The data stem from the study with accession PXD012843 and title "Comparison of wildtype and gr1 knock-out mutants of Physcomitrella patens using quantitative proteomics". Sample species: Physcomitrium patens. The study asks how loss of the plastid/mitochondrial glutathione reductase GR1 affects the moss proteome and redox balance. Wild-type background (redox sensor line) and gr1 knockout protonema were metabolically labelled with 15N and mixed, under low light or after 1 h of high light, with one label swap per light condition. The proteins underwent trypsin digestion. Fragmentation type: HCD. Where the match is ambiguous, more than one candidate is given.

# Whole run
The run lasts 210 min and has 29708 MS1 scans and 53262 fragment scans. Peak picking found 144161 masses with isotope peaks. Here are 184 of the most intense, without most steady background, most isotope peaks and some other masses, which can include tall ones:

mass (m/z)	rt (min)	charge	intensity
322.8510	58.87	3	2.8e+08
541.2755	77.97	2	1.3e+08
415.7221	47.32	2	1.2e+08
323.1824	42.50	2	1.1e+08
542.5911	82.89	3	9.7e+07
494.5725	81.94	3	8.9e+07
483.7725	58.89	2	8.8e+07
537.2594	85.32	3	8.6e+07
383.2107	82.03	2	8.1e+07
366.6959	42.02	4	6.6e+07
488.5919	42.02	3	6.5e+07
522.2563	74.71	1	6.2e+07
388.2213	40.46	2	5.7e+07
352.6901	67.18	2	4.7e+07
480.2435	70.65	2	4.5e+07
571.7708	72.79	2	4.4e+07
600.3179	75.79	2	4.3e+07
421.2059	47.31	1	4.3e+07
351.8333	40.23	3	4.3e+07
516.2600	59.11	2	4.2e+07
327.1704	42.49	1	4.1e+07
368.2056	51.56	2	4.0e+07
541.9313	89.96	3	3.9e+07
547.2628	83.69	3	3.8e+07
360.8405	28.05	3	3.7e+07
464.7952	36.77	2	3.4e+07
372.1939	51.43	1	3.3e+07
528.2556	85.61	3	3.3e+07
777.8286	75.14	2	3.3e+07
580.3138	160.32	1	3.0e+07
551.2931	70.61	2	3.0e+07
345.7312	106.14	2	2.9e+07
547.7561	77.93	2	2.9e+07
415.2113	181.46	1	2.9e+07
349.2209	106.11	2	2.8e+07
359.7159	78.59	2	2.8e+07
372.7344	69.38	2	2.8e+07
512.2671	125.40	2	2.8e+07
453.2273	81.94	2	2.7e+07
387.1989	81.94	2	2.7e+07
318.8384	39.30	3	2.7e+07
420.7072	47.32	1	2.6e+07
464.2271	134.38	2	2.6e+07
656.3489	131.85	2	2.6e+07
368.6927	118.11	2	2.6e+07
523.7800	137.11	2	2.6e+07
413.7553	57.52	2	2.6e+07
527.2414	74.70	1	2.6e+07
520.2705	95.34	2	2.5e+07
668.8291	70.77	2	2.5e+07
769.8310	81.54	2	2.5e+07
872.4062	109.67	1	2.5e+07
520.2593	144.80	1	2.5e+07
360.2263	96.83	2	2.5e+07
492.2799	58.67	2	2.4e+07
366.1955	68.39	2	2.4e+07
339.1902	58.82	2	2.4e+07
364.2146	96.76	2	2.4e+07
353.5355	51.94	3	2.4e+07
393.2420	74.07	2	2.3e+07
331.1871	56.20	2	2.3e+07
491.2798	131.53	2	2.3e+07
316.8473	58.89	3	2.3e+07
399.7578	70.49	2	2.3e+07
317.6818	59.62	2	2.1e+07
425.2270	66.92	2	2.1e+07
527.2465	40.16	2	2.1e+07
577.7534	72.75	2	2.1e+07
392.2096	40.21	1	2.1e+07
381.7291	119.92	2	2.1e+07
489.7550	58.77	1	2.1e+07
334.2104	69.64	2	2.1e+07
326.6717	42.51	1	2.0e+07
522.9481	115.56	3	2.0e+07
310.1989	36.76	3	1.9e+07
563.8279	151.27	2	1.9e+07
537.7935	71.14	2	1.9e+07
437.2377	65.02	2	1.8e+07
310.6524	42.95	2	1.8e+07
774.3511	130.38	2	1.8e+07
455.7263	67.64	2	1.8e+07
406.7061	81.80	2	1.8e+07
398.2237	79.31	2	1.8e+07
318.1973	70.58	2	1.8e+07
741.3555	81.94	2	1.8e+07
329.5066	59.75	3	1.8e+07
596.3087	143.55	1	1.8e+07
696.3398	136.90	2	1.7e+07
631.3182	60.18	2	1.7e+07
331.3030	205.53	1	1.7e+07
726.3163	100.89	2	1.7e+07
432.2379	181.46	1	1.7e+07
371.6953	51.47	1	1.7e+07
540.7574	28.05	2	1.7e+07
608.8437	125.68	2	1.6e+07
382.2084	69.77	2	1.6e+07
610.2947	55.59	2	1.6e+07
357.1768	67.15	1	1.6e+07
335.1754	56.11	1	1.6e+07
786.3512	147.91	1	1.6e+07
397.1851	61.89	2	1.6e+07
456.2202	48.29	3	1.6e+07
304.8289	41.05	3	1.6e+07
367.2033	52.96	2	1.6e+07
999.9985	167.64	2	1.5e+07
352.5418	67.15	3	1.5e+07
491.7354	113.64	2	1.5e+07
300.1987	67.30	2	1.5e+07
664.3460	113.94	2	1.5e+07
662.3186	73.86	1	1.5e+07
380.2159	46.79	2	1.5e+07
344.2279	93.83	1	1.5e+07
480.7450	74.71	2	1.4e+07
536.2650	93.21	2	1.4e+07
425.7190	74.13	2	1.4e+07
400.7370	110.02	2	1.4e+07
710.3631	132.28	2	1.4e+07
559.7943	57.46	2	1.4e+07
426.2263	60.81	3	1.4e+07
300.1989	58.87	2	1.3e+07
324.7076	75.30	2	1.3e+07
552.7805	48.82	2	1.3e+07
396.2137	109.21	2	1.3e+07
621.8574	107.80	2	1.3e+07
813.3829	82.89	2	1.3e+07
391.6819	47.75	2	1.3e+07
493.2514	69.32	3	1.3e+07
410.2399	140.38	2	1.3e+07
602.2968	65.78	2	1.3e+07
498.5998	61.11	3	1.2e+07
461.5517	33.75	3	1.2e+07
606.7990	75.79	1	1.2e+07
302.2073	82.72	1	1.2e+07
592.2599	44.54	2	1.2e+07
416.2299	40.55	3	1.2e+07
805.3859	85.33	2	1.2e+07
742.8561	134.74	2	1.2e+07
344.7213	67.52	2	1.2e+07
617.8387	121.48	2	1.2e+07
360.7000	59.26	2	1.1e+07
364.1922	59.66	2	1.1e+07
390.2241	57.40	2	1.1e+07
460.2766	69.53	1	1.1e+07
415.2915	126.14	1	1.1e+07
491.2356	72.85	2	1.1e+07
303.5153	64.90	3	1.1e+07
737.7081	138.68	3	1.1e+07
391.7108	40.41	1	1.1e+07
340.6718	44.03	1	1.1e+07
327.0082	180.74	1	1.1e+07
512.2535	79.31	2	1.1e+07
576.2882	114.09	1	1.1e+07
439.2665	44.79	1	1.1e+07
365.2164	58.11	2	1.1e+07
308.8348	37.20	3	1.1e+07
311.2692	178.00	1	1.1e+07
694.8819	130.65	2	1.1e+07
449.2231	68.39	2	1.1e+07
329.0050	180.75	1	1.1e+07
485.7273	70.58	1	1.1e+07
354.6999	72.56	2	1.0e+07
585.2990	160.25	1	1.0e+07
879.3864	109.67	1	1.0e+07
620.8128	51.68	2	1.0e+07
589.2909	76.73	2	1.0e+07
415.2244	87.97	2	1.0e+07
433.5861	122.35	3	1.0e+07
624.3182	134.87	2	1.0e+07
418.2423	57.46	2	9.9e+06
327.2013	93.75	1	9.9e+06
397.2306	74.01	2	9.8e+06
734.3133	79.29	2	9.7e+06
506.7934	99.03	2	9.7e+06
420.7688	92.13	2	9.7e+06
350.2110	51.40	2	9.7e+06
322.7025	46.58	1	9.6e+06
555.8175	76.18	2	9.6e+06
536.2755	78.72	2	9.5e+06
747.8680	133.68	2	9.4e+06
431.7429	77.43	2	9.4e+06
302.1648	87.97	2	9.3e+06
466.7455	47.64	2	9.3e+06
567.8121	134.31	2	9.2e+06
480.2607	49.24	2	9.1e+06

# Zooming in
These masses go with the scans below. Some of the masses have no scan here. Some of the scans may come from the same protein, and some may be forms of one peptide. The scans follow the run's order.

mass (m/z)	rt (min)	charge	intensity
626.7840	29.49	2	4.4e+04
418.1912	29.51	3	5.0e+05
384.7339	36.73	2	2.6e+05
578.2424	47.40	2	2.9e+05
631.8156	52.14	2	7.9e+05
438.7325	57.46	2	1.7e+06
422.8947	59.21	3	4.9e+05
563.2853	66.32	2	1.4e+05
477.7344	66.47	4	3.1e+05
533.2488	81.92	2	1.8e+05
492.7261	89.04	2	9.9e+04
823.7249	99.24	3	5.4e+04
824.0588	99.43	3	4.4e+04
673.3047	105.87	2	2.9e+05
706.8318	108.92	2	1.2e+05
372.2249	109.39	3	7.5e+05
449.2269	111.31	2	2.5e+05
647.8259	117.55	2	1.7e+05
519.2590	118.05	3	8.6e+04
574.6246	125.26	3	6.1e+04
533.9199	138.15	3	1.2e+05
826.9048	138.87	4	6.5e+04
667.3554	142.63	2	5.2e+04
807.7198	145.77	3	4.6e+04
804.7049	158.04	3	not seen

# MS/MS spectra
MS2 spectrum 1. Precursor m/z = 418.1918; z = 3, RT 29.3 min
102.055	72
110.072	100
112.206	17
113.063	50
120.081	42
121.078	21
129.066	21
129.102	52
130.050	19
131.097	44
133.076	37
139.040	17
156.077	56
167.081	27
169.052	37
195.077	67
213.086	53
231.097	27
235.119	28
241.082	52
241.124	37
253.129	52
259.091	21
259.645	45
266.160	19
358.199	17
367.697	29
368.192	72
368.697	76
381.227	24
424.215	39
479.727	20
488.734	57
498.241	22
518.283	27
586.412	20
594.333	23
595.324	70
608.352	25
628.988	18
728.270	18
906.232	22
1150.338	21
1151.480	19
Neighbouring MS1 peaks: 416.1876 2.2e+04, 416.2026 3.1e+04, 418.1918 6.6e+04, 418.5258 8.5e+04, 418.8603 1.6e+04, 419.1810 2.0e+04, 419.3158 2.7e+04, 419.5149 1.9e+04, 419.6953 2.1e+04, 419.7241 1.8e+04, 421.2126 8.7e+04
Assigned peaks: y1 +H (156.077), y2 +P (253.129), y3 +K (381.227), y4 +H (518.283), y4 2+ (259.645), y6 2+ +FA (368.697), b2 +EE (259.091), y2-H2O (235.119), y7-H2O 2+ (424.215), y8-H2O 2+ (488.734), b2-H2O (241.082), a1 (102.055), a2 (231.097), int. HK (266.160), immonium H (110.072), immonium F (120.081)
Likeliest peptide: EEEEFAHKPH, 0.99
Source protein: 30S ribosomal protein S3, chloroplastic (LOC112284237, A9RVF7)

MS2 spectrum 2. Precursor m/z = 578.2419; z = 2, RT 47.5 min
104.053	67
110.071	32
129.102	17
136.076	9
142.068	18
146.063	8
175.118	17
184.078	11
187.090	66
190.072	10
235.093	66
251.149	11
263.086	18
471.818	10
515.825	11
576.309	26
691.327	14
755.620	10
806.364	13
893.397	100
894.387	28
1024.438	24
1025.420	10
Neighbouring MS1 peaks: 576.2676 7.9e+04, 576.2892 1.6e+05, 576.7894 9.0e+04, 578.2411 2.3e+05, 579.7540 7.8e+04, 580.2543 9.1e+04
Assigned peaks: y1 +R (175.118), y5 (576.309), y6 +D (691.327), y7 +D (806.364), y8 +S (893.397), y9 +M (1024.438), b2 +MM (263.086), a2 (235.093), immonium M (104.053)
Likeliest peptide: MMSDDNTSVR, 0.99
Source protein: VOC domain-containing protein (LOC112276492, A9T8D9)

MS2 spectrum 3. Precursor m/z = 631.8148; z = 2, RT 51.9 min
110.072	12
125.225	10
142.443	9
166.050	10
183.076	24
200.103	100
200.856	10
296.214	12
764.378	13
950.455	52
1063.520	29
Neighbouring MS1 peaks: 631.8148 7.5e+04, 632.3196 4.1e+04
Assigned peaks: y8 (764.378), y10 +GE (950.455), y11 +I (1063.520), b2 +AQ (200.103), b2-NH3 (183.076)
Likeliest peptide: AQIGEGSTSDVAK, 0.90
Source protein: Peptidase M6-like domain-containing protein (LOC112290453, A0A7I4AJ60)

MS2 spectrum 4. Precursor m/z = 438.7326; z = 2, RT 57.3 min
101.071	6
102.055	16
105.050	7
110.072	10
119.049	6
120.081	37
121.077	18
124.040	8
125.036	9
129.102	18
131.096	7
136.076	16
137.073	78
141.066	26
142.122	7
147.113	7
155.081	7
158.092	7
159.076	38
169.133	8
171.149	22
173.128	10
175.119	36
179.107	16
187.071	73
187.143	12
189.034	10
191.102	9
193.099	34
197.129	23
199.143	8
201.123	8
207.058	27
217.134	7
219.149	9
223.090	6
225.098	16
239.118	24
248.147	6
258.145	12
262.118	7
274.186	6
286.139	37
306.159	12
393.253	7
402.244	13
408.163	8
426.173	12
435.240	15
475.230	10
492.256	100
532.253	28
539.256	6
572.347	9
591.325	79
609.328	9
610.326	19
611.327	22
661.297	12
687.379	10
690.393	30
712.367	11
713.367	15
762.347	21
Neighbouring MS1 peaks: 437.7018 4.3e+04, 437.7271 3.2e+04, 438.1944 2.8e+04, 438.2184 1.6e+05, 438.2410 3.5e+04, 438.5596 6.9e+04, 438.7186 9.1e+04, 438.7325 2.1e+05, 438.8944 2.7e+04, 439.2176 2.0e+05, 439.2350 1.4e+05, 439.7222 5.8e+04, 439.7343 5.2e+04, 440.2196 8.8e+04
Assigned peaks: y1 +R (175.119), y4 +GPY (492.256), y5 +V (591.325), y6 +V (690.393), b2 +GE (187.071), b3 +V (286.139), y1-NH3 (158.092), y4-NH3 (475.230), a2 (159.076), a3 (258.145), immonium E (102.055), immonium Y (136.076)
Likeliest peptide: GEVVGPYR, 0.99
Source protein: Peptidase M6-like domain-containing protein (LOC112290453, A0A7I4AJ60)
Further peaks fit a co-eluting peptide: SHSNISDGIQVR [z=3] - b2 (225.098), y2 (274.186), y3 (402.244), b4 (426.173), b5 (539.256), y5 (572.347), y6 (687.379)

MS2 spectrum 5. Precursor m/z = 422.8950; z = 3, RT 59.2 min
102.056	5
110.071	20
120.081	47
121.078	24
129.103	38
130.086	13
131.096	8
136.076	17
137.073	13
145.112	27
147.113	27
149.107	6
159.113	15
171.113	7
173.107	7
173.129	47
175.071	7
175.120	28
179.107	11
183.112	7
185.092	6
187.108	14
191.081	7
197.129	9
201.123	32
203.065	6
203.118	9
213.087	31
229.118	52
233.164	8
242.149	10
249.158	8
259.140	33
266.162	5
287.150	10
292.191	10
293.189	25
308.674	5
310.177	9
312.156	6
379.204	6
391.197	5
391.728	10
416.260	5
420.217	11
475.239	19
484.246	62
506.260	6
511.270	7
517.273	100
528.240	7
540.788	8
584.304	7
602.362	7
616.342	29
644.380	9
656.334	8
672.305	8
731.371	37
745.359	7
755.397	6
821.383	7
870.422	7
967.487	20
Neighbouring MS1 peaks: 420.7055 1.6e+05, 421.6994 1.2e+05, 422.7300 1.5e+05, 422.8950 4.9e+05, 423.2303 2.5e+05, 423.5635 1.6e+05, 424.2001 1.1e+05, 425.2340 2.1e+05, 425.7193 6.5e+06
Assigned peaks: y1 +K (147.113), y4 +DEH (528.240), y5 +K (656.334), y6 +V (755.397), y8 +PD (967.487), y8 2+ (484.246), y9 2+ +L (540.788), y10 2+ +S (584.304), b2 +VS (187.108), y1-H2O (129.103), y1-NH3 (130.086), y2-H2O (266.162), y8-H2O 2+ (475.239), a2 (159.113), int. PDV (312.156), immonium E (102.056), immonium H (110.071)
Likeliest peptide: VSLPDVKDEHK, 0.99
Source protein: Peptidase M6-like domain-containing protein (LOC112290453, A0A7I4AJ60)
Further peaks fit a co-eluting peptide: IDVPSSAR [z=2] - y1 (175.120), b2 (229.118), y4 (420.217), y5 (517.273), y6 (616.342), y7 (731.371)

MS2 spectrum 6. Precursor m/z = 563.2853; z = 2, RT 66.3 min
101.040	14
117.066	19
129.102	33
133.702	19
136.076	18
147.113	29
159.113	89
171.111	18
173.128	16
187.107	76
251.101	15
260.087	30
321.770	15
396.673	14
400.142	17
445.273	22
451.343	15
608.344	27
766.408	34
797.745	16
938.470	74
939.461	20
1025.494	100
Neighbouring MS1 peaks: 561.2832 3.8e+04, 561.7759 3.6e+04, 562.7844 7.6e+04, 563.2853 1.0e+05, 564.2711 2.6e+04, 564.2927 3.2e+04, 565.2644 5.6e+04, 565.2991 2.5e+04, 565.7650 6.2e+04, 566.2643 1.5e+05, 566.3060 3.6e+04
Assigned peaks: y1 +K (147.113), y4 +NAI (445.273), y5 +Y (608.344), y7 +SA (766.408), y9 +GD (938.470), y10 +S (1025.494), b2 +VS (187.107), y1-H2O (129.102), a2 (159.113), int. SGD (260.087), immonium Y (136.076)
Likeliest peptide: VSGDSAYNAIK isolated at M+1, 0.99
Source protein: Aminotransferase class I/classII large domain-containing protein (LOC112275594, A0A2K1L488)

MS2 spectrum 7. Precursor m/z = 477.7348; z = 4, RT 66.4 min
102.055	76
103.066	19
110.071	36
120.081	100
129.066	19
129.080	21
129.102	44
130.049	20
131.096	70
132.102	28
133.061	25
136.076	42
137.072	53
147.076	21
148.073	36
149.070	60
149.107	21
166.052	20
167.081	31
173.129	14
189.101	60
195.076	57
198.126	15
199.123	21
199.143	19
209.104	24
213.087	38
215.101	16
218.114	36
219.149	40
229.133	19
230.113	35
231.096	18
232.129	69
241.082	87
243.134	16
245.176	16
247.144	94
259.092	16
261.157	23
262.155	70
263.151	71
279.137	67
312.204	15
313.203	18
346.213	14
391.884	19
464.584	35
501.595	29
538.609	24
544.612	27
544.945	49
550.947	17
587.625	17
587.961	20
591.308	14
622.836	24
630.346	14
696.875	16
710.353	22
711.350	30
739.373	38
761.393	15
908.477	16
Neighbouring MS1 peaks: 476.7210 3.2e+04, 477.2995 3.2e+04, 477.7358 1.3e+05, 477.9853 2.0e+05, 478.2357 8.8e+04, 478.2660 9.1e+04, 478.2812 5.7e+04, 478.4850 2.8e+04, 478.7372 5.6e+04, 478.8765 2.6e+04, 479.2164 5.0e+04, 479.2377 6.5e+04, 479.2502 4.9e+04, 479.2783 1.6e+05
Assigned peaks: y1 +L (132.102), y8 (908.477), y10 3+ +HK (391.884), y11 2+ +A (622.836), y12 3+ +F (464.584), b2 +EE (259.092), y2-H2O (243.134), b2-H2O (241.082), a1 (102.055), a2 (231.096), immonium H (110.071), immonium F (120.081)
Likeliest peptide: EEEEFAHKPHVGKEEL, 0.90
Source protein: 30S ribosomal protein S3, chloroplastic (LOC112284237, A9RVF7)

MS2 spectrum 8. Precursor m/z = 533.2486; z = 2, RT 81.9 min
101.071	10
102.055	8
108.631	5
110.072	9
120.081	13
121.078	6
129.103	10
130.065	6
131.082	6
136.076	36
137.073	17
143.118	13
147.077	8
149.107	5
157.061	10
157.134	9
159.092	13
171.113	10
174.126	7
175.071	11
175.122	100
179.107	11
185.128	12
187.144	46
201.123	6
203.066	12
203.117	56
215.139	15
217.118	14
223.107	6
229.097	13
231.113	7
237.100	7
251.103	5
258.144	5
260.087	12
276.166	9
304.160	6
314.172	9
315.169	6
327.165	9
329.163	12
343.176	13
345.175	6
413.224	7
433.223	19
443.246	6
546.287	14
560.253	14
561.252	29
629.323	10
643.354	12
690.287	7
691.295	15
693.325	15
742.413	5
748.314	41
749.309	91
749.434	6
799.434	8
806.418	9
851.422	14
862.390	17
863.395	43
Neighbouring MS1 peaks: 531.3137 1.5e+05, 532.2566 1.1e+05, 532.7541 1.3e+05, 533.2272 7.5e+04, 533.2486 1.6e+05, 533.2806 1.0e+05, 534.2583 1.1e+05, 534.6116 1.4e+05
Assigned peaks: y1 +R (175.122), y2 +E (304.160), y4 +EL (546.287), y5 +M[Oxidation] (693.325), y6 +L (806.418), b2 +SD (203.066), b3 +G (260.087), y5-CH4SO (629.323), y6-CH4SO (742.413), y7-CH4SO (799.434), a2 (175.071), immonium E (102.055)
Likeliest peptide: SDGLM[Oxidation]ELER, 0.99
Source protein: Peptidase M6-like domain-containing protein (LOC112290453, A0A7I4AJ60)

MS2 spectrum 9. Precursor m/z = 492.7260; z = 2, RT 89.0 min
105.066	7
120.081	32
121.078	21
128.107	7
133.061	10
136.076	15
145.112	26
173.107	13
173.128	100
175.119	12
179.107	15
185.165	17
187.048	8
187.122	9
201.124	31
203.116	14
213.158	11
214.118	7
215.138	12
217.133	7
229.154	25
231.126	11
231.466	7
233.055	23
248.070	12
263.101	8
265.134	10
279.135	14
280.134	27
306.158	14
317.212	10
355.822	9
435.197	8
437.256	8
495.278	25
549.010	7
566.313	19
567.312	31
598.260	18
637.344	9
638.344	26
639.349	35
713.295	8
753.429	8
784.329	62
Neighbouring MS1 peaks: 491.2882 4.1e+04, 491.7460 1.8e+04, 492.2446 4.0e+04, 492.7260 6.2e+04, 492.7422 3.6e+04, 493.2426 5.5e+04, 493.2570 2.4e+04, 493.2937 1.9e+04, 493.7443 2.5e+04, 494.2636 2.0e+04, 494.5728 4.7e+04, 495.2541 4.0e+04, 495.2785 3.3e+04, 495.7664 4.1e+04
Assigned peaks: y1 +R (175.119), y2 +M (306.158), y3 +E (435.197), y4 +Y (598.260), y5 +D (713.295), y6 +A (784.329), b2 +SL (201.124), a2 (173.128), immonium Y (136.076)
Likeliest peptide: SLADYEMR, 0.99
Source protein: Aminotransferase class I/classII large domain-containing protein (LOC112275594, A0A2K1L488)

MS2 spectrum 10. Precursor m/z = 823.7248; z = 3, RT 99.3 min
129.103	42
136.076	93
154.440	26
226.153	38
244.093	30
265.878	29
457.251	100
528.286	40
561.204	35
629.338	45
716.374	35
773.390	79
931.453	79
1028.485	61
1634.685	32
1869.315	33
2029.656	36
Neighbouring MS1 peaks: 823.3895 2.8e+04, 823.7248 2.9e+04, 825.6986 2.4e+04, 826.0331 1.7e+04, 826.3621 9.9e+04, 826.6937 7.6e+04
Assigned peaks: y4 (457.251), y5 +A (528.286), y6 +T (629.338), y7 +S (716.374), y8 +G (773.390), y10 +GT (931.453), y11-NH3 (1028.485), y16-NH3 (1634.685), int. PK (226.153), int. NE (244.093), immonium Y (136.076)
Likeliest peptide: MPKPISYYANEENGTGSTAPNAR isolated at M+1, 0.80; or MPKPISYYANEEN[Deamidated]GTGSTAPNAR, 0.05
Deamidation and a 13C precursor both add about 1 Da.
Source protein: Peptidase M6-like domain-containing protein (LOC112290453, A0A7I4AJ60)

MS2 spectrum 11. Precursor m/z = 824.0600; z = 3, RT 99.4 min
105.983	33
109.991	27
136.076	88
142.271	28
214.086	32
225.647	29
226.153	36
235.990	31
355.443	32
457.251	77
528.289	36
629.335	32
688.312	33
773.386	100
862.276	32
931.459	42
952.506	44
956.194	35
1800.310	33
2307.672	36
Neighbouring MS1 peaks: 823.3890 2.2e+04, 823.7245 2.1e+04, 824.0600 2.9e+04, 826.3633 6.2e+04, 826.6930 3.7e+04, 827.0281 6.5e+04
Assigned peaks: y4 (457.251), y5 +A (528.289), y6 +T (629.335), y8 +GS (773.386), y10 +GT (931.459), int. PK (226.153), immonium Y (136.076)
Likeliest peptide: MPKPISYYANEENGTGSTAPNAR isolated at M+2, 0.55
Source protein: Peptidase M6-like domain-containing protein (LOC112290453, A0A7I4AJ60), if the peptide is right

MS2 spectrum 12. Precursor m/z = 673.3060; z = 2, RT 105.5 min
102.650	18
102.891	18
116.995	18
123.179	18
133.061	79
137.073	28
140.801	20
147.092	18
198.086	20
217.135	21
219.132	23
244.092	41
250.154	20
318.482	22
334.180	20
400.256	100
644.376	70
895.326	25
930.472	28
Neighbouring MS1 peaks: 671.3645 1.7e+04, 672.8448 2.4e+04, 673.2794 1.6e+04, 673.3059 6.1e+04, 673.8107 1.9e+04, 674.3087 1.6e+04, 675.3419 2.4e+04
Assigned peaks: y4 (400.256), y6 +PF (644.376), y9 +NGD (930.472), b2 +DQ (244.092)
Likeliest peptide: DQGDNGDPFPGVK, 0.90
Source protein: Peptidase M6-like domain-containing protein (LOC112290453, A0A7I4AJ60)

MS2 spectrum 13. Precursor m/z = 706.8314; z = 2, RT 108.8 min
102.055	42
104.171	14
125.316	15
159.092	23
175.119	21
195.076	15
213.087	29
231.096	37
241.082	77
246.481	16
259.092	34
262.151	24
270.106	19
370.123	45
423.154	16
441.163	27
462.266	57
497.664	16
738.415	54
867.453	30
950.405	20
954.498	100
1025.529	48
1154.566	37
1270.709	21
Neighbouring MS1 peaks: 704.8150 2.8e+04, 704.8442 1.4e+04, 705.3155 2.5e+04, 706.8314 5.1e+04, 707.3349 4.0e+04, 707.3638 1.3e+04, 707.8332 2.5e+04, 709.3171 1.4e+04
Assigned peaks: y1 +R (175.119), y2 +S (262.151), y4 +SI (462.266), y6 +YI (738.415), y7 +E (867.453), y8 +S (954.498), y9 +A (1025.529), y10 +E (1154.566), b2 +EE (259.092), b2-H2O (241.082), b3-H2O (370.123), b4-H2O (441.163), a1 (102.055), a2 (231.096)
Likeliest peptide: EEEASEYISISR, 0.99
Source protein: Aminotransferase class I/classII large domain-containing protein (LOC112275594, A0A2K1L488)

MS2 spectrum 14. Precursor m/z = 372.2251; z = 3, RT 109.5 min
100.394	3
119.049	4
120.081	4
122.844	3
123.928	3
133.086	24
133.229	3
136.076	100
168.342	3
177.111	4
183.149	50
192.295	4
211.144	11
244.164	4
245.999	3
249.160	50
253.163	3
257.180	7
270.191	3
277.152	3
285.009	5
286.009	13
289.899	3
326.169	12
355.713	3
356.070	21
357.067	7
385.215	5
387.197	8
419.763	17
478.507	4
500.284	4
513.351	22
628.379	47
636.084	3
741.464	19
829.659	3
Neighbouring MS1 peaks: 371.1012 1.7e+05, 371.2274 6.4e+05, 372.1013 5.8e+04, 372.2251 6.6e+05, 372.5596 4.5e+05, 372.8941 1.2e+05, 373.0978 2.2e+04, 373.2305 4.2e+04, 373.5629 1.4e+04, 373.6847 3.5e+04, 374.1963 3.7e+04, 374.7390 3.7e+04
Assigned peaks: y2 +PK (244.164), y4 +LR (513.351), y4 2+ (257.180), y5 +D (628.379), y6 +I (741.464), y7 2+ +P (419.763), b2 +YL (277.152), a2 (249.160), int. LP-CO (183.149), int. LP (211.144), int. LR (270.191), int. PID (326.169), immonium Y (136.076)
Likeliest peptide: YLPIDLRPK, 0.95; or YIPIDLRPK, 0.05
These differ only by I and L, which have the same mass.
Source protein: 60S ribosomal protein L35 (LOC112280881, A9SPV0)

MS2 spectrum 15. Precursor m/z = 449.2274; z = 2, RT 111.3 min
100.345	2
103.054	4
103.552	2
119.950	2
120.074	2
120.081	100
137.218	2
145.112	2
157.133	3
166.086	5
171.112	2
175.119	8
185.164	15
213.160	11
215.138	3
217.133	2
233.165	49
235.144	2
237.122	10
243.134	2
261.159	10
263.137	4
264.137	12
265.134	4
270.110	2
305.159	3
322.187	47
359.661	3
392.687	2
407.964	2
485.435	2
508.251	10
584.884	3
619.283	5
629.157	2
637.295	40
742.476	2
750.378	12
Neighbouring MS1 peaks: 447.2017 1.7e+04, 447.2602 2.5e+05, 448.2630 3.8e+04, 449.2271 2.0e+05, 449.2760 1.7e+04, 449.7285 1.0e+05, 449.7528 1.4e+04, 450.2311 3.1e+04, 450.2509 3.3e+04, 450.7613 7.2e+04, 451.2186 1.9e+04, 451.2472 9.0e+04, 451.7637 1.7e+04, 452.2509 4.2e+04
Assigned peaks: y1 +R (175.119), y2 +F (322.187), y4 +AD (508.251), y5 +E (637.295), y6 +L (750.378), b2 +FL (261.159), y2-NH3 (305.159), y5-H2O (619.283), a2 (233.165), int. LE-CO (215.138), int. LE (243.134), immonium F (120.081)
Likeliest peptide: FLEADFR, 0.99
Source protein: Aminotransferase class I/classII large domain-containing protein (LOC112275594, A0A2K1L488)

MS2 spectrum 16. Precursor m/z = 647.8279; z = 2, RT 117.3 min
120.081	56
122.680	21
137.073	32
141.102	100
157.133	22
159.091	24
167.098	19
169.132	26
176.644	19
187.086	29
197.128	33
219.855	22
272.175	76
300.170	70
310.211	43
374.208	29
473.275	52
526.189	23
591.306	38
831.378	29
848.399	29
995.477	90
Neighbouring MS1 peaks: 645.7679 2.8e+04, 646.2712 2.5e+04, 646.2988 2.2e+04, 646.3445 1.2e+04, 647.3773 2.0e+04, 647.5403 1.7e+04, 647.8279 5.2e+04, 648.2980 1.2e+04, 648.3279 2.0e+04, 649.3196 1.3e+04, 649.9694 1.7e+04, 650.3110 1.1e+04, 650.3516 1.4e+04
Assigned peaks: y6 (591.306), y9 +FQE (995.477), b2 +LW (300.170), b7 (848.399), b7-NH3 (831.378), a2 (272.175), immonium F (120.081), immonium W (159.091)
Likeliest peptide: LWFQEGSNSVK, 0.75
Source protein: Peptidase M6-like domain-containing protein (LOC112290453, A0A7I4AJ60), if the peptide is right

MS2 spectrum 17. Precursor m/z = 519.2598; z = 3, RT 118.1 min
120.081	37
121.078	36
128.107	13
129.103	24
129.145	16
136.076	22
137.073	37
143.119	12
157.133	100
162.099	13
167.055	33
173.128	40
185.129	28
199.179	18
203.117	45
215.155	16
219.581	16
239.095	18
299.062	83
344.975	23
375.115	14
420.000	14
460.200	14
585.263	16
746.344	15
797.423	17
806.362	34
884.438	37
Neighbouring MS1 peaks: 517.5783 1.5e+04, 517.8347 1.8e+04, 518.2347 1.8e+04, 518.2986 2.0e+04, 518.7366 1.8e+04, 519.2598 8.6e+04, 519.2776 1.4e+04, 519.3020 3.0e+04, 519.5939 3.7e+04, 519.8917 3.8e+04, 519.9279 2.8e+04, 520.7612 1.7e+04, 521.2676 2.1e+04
Assigned peaks: y5 (585.263), y7 +VL (797.423), y8 +S (884.438), b2 +AL (185.129), y1-H2O (129.103), a2 (157.133), int. SDDG (375.115)
Likeliest peptide: ALSDDGLSVLDHEGK, 0.90
Source protein: Aminotransferase class I/classII large domain-containing protein (LOC112275594, A0A2K1L488)

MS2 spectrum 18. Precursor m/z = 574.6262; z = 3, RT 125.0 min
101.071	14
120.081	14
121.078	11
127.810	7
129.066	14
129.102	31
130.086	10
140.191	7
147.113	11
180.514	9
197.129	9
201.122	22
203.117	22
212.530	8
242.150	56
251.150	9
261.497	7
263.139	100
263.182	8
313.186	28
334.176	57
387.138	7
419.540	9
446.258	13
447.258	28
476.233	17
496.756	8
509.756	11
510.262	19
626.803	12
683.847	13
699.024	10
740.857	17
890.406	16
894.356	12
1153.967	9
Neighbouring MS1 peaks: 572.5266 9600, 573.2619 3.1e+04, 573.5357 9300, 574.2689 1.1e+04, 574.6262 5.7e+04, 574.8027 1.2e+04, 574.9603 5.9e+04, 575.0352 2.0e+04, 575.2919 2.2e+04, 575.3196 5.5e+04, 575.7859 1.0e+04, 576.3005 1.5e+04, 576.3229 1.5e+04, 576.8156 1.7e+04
Assigned peaks: y1 +K (147.113), y4 +AEE (476.233), y8 (890.406), y9 2+ +K (509.756), y11 2+ +SF (626.803), y13 2+ +DL (740.857), b2 +GA (129.066), b3 +L (242.150), y1-H2O (129.102), y1-NH3 (130.086), a2 (101.071), immonium F (120.081)
Likeliest peptide: GALDLSFKDEAVAEEK, 0.90
Source protein: Aminotransferase class I/classII large domain-containing protein (LOC112275594, A0A2K1L488)

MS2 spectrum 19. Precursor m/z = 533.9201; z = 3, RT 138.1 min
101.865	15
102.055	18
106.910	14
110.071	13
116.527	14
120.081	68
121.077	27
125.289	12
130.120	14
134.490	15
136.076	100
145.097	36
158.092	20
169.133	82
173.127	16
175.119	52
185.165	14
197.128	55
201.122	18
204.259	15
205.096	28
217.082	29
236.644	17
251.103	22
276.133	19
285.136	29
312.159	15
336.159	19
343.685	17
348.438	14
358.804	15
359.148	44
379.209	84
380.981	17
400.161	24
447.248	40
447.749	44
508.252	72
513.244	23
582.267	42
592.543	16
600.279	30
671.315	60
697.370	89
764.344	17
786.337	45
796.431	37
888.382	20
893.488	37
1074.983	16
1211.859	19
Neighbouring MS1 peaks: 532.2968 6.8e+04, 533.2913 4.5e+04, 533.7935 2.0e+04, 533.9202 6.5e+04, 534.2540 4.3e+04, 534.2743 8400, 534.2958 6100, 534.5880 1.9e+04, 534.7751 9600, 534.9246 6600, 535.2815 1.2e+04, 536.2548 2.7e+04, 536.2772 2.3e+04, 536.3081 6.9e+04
Assigned peaks: y1 +R (175.119), y3 +GF (379.209), y4 +E (508.252), y5 +Y (671.315), y5 2+ (336.159), y6 +D (786.337), b2 +FH (285.136), b3 +D (400.161), b4 +L (513.244), b5 +S (600.279), y1-NH3 (158.092), b5-H2O (582.267), int. LS-CO (173.127), int. LS (201.122), int. GF (205.096), int. TD (217.082), immonium E (102.055), immonium H (110.071), immonium F (120.081), immonium Y (136.076)
Likeliest peptide: FHDLSLTDYEGFR, 0.99
Source protein: Aminotransferase class I/classII large domain-containing protein (LOC112275594, A0A2K1L488)

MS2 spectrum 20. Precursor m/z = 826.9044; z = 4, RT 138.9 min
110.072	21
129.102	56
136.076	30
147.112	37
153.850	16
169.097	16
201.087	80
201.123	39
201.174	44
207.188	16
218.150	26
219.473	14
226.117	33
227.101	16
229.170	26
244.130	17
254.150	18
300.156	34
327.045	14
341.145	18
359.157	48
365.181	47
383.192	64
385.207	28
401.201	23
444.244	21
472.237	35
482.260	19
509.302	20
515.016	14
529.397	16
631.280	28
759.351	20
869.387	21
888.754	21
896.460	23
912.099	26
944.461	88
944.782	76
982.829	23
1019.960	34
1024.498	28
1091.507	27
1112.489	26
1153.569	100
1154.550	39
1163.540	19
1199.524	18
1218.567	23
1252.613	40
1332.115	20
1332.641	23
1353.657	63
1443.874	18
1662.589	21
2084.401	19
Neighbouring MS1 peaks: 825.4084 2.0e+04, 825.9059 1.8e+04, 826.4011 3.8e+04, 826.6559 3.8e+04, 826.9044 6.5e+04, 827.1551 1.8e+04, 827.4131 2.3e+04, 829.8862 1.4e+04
Assigned peaks: y1 +K (147.112), y7 (869.387), y10 +DNT (1199.524), y18 2+ (1112.489), y20 2+ +LV (1218.567), y23 2+ +GGL (1332.115), y24 3+ +A (912.099), y25 3+ +P (944.461), b2 +DK (244.130), b3 +D (359.157), b4 +L (472.237), y1-H2O (129.102), b2-H2O (226.117), b2-NH3 (227.101), b3-H2O (341.145), b10-NH3 2+ (482.260), b23-NH3 2+ (1252.613), a4 (444.244), immonium H (110.072), immonium Y (136.076)
Likeliest peptide: DKDLPAGGLLVWHIDETKDDNTSEQTNYK isolated at M+2, 0.90
Source protein: Peptidase M6-like domain-containing protein (LOC112290453, A0A7I4AJ60)

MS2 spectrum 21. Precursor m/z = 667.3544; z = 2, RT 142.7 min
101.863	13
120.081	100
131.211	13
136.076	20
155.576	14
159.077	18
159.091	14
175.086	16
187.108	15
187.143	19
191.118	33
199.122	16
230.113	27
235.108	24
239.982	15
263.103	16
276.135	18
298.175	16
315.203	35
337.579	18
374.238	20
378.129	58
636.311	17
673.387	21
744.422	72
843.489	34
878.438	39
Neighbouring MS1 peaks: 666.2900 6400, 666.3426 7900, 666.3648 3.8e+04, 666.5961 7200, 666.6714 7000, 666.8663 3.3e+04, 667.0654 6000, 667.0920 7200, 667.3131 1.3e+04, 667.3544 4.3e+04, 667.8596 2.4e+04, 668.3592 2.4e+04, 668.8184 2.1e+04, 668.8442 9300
Assigned peaks: y3 +VQK (374.238), y6 +GLE (673.387), y7 +A (744.422), y8 +V (843.489), b2 +FD (263.103), b3 +D (378.129), a2 (235.108), immonium F (120.081)
Likeliest peptide: FDDLVAGLEVQK, 0.99
Source protein: Aminotransferase class I/classII large domain-containing protein (LOC112275594, A0A2K1L488)

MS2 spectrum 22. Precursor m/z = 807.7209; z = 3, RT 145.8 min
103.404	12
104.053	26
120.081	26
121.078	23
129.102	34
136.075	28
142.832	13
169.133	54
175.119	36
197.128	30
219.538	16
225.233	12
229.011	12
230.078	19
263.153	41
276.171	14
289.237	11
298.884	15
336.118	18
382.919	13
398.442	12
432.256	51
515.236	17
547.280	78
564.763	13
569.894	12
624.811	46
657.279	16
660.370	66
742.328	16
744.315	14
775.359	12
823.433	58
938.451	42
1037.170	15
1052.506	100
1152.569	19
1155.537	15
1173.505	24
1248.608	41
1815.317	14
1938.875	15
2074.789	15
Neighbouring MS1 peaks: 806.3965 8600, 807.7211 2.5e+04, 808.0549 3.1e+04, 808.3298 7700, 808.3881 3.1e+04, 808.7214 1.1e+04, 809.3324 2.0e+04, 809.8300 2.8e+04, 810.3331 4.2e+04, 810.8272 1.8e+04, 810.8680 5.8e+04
Assigned peaks: y1 +R (175.119), y4 +SAV (432.256), y5 +D (547.280), y6 +I (660.370), y7 +Y (823.433), y8 +D (938.451), y9 +N (1052.506), y11 +PV (1248.608), y11 2+ (624.811), b2 +FK (276.171), b6 (742.328), b9 2+ +ISS (515.236), b11 +GS (1173.505), y15-NH3 2+ (775.359), int. PV-CO (169.133), int. PV (197.128), int. ND (230.078), int. DGY (336.118), immonium M (104.053), immonium F (120.081), immonium Y (136.075)
Likeliest peptide: FKDGYMISSGSPVNDYIDSAVR, 0.99
Source protein: 30S ribosomal protein S3, chloroplastic (LOC112284237, A9RVF7)

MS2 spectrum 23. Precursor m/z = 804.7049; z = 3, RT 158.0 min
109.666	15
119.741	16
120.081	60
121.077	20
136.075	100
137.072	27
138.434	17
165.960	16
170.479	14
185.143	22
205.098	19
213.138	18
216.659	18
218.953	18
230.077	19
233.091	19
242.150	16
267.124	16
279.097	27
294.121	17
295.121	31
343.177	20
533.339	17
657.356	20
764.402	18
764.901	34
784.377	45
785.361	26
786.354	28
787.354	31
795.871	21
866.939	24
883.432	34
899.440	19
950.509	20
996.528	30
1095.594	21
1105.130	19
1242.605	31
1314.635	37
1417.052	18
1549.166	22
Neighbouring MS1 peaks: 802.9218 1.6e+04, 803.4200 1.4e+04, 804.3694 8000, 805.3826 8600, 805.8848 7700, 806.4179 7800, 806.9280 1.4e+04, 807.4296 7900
Assigned peaks: y8 (784.377), y9 +V (883.432), y10 +I (996.528), y11 +V (1095.594), y13 2+ +AF (657.356), y15 2+ +VD (764.402), b2 +YD (279.097), int. GDG (230.077), immonium F (120.081), immonium Y (136.075), y15 2+ 13C (764.901)
Likeliest peptide: YDNDGDGFVDAFVIVHAGSGAER isolated at M+1, 0.90
Source protein: Peptidase M6-like domain-containing protein (LOC112290453, A0A7I4AJ60)

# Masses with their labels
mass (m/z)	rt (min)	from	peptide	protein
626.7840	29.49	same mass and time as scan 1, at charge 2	EEEEFAHKPH	30S ribosomal protein S3, chloroplastic (A9RVF7)
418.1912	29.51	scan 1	EEEEFAHKPH	30S ribosomal protein S3, chloroplastic (A9RVF7)
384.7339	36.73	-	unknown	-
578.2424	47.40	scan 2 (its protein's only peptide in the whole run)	MMSDDNTSVR	VOC domain-containing protein (A9T8D9) (rests on one peptide)
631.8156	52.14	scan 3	AQIGEGSTSDVAK	Peptidase M6-like domain-containing protein (A0A7I4AJ60)
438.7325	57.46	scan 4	GEVVGPYR	Peptidase M6-like domain-containing protein (A0A7I4AJ60)
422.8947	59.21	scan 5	VSLPDVKDEHK	Peptidase M6-like domain-containing protein (A0A7I4AJ60)
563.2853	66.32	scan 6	VSGDSAYNAIK isolated at M+1	Aminotransferase class I/classII large domain-containing protein (A0A2K1L488)
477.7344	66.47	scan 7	EEEEFAHKPHVGKEEL	30S ribosomal protein S3, chloroplastic (A9RVF7)
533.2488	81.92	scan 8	SDGLM[Oxidation]ELER	Peptidase M6-like domain-containing protein (A0A7I4AJ60)
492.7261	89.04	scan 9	SLADYEMR	Aminotransferase class I/classII large domain-containing protein (A0A2K1L488)
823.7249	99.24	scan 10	MPKPISYYANEENGTGSTAPNAR isolated at M+1 (uncertain)	Peptidase M6-like domain-containing protein (A0A7I4AJ60)
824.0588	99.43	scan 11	MPKPISYYANEENGTGSTAPNAR isolated at M+2 (uncertain)	Peptidase M6-like domain-containing protein (A0A7I4AJ60), if the peptide is right
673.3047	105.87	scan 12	DQGDNGDPFPGVK	Peptidase M6-like domain-containing protein (A0A7I4AJ60)
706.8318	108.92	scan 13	EEEASEYISISR	Aminotransferase class I/classII large domain-containing protein (A0A2K1L488)
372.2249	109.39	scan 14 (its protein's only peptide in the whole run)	YLPIDLRPK	60S ribosomal protein L35 (A9SPV0) (rests on one peptide)
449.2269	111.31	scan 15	FLEADFR	Aminotransferase class I/classII large domain-containing protein (A0A2K1L488)
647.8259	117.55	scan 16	LWFQEGSNSVK (uncertain)	Peptidase M6-like domain-containing protein (A0A7I4AJ60), if the peptide is right
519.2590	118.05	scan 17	ALSDDGLSVLDHEGK	Aminotransferase class I/classII large domain-containing protein (A0A2K1L488)
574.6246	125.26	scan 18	GALDLSFKDEAVAEEK	Aminotransferase class I/classII large domain-containing protein (A0A2K1L488)
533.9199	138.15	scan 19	FHDLSLTDYEGFR	Aminotransferase class I/classII large domain-containing protein (A0A2K1L488)
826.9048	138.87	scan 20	DKDLPAGGLLVWHIDETKDDNTSEQTNYK isolated at M+2	Peptidase M6-like domain-containing protein (A0A7I4AJ60)
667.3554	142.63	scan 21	FDDLVAGLEVQK	Aminotransferase class I/classII large domain-containing protein (A0A2K1L488)
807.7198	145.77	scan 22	FKDGYMISSGSPVNDYIDSAVR	30S ribosomal protein S3, chloroplastic (A9RVF7)
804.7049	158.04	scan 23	YDNDGDGFVDAFVIVHAGSGAER isolated at M+1	Peptidase M6-like domain-containing protein (A0A7I4AJ60)

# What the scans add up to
- Scans 1, 7 and 22: 3 peptides of 30S ribosomal protein S3, chloroplastic (LOC112284237, A9RVF7). These scans cover residues 152-173 and 215-230 of its 230 residues.
- Scans 3, 4, 5, 8, 10, 12, 20 and 23: 8 peptides of Peptidase M6-like domain-containing protein (LOC112290453, A0A7I4AJ60). These scans cover residues 198-228, 247-269, 377-387, 413-441, 447-455, 459-471 and 520-532 of its 538 residues. Scans 11 and 16 may belong here too.
- Scans 6, 9, 13, 15, 17, 18, 19 and 21: 8 peptides of Aminotransferase class I/classII large domain-containing protein (LOC112275594, A0A2K1L488). These scans cover residues 18-28, 71-83, 168-182, 390-405, 541-548, 674-685, 803-809 and 966-977 of its 1082 residues.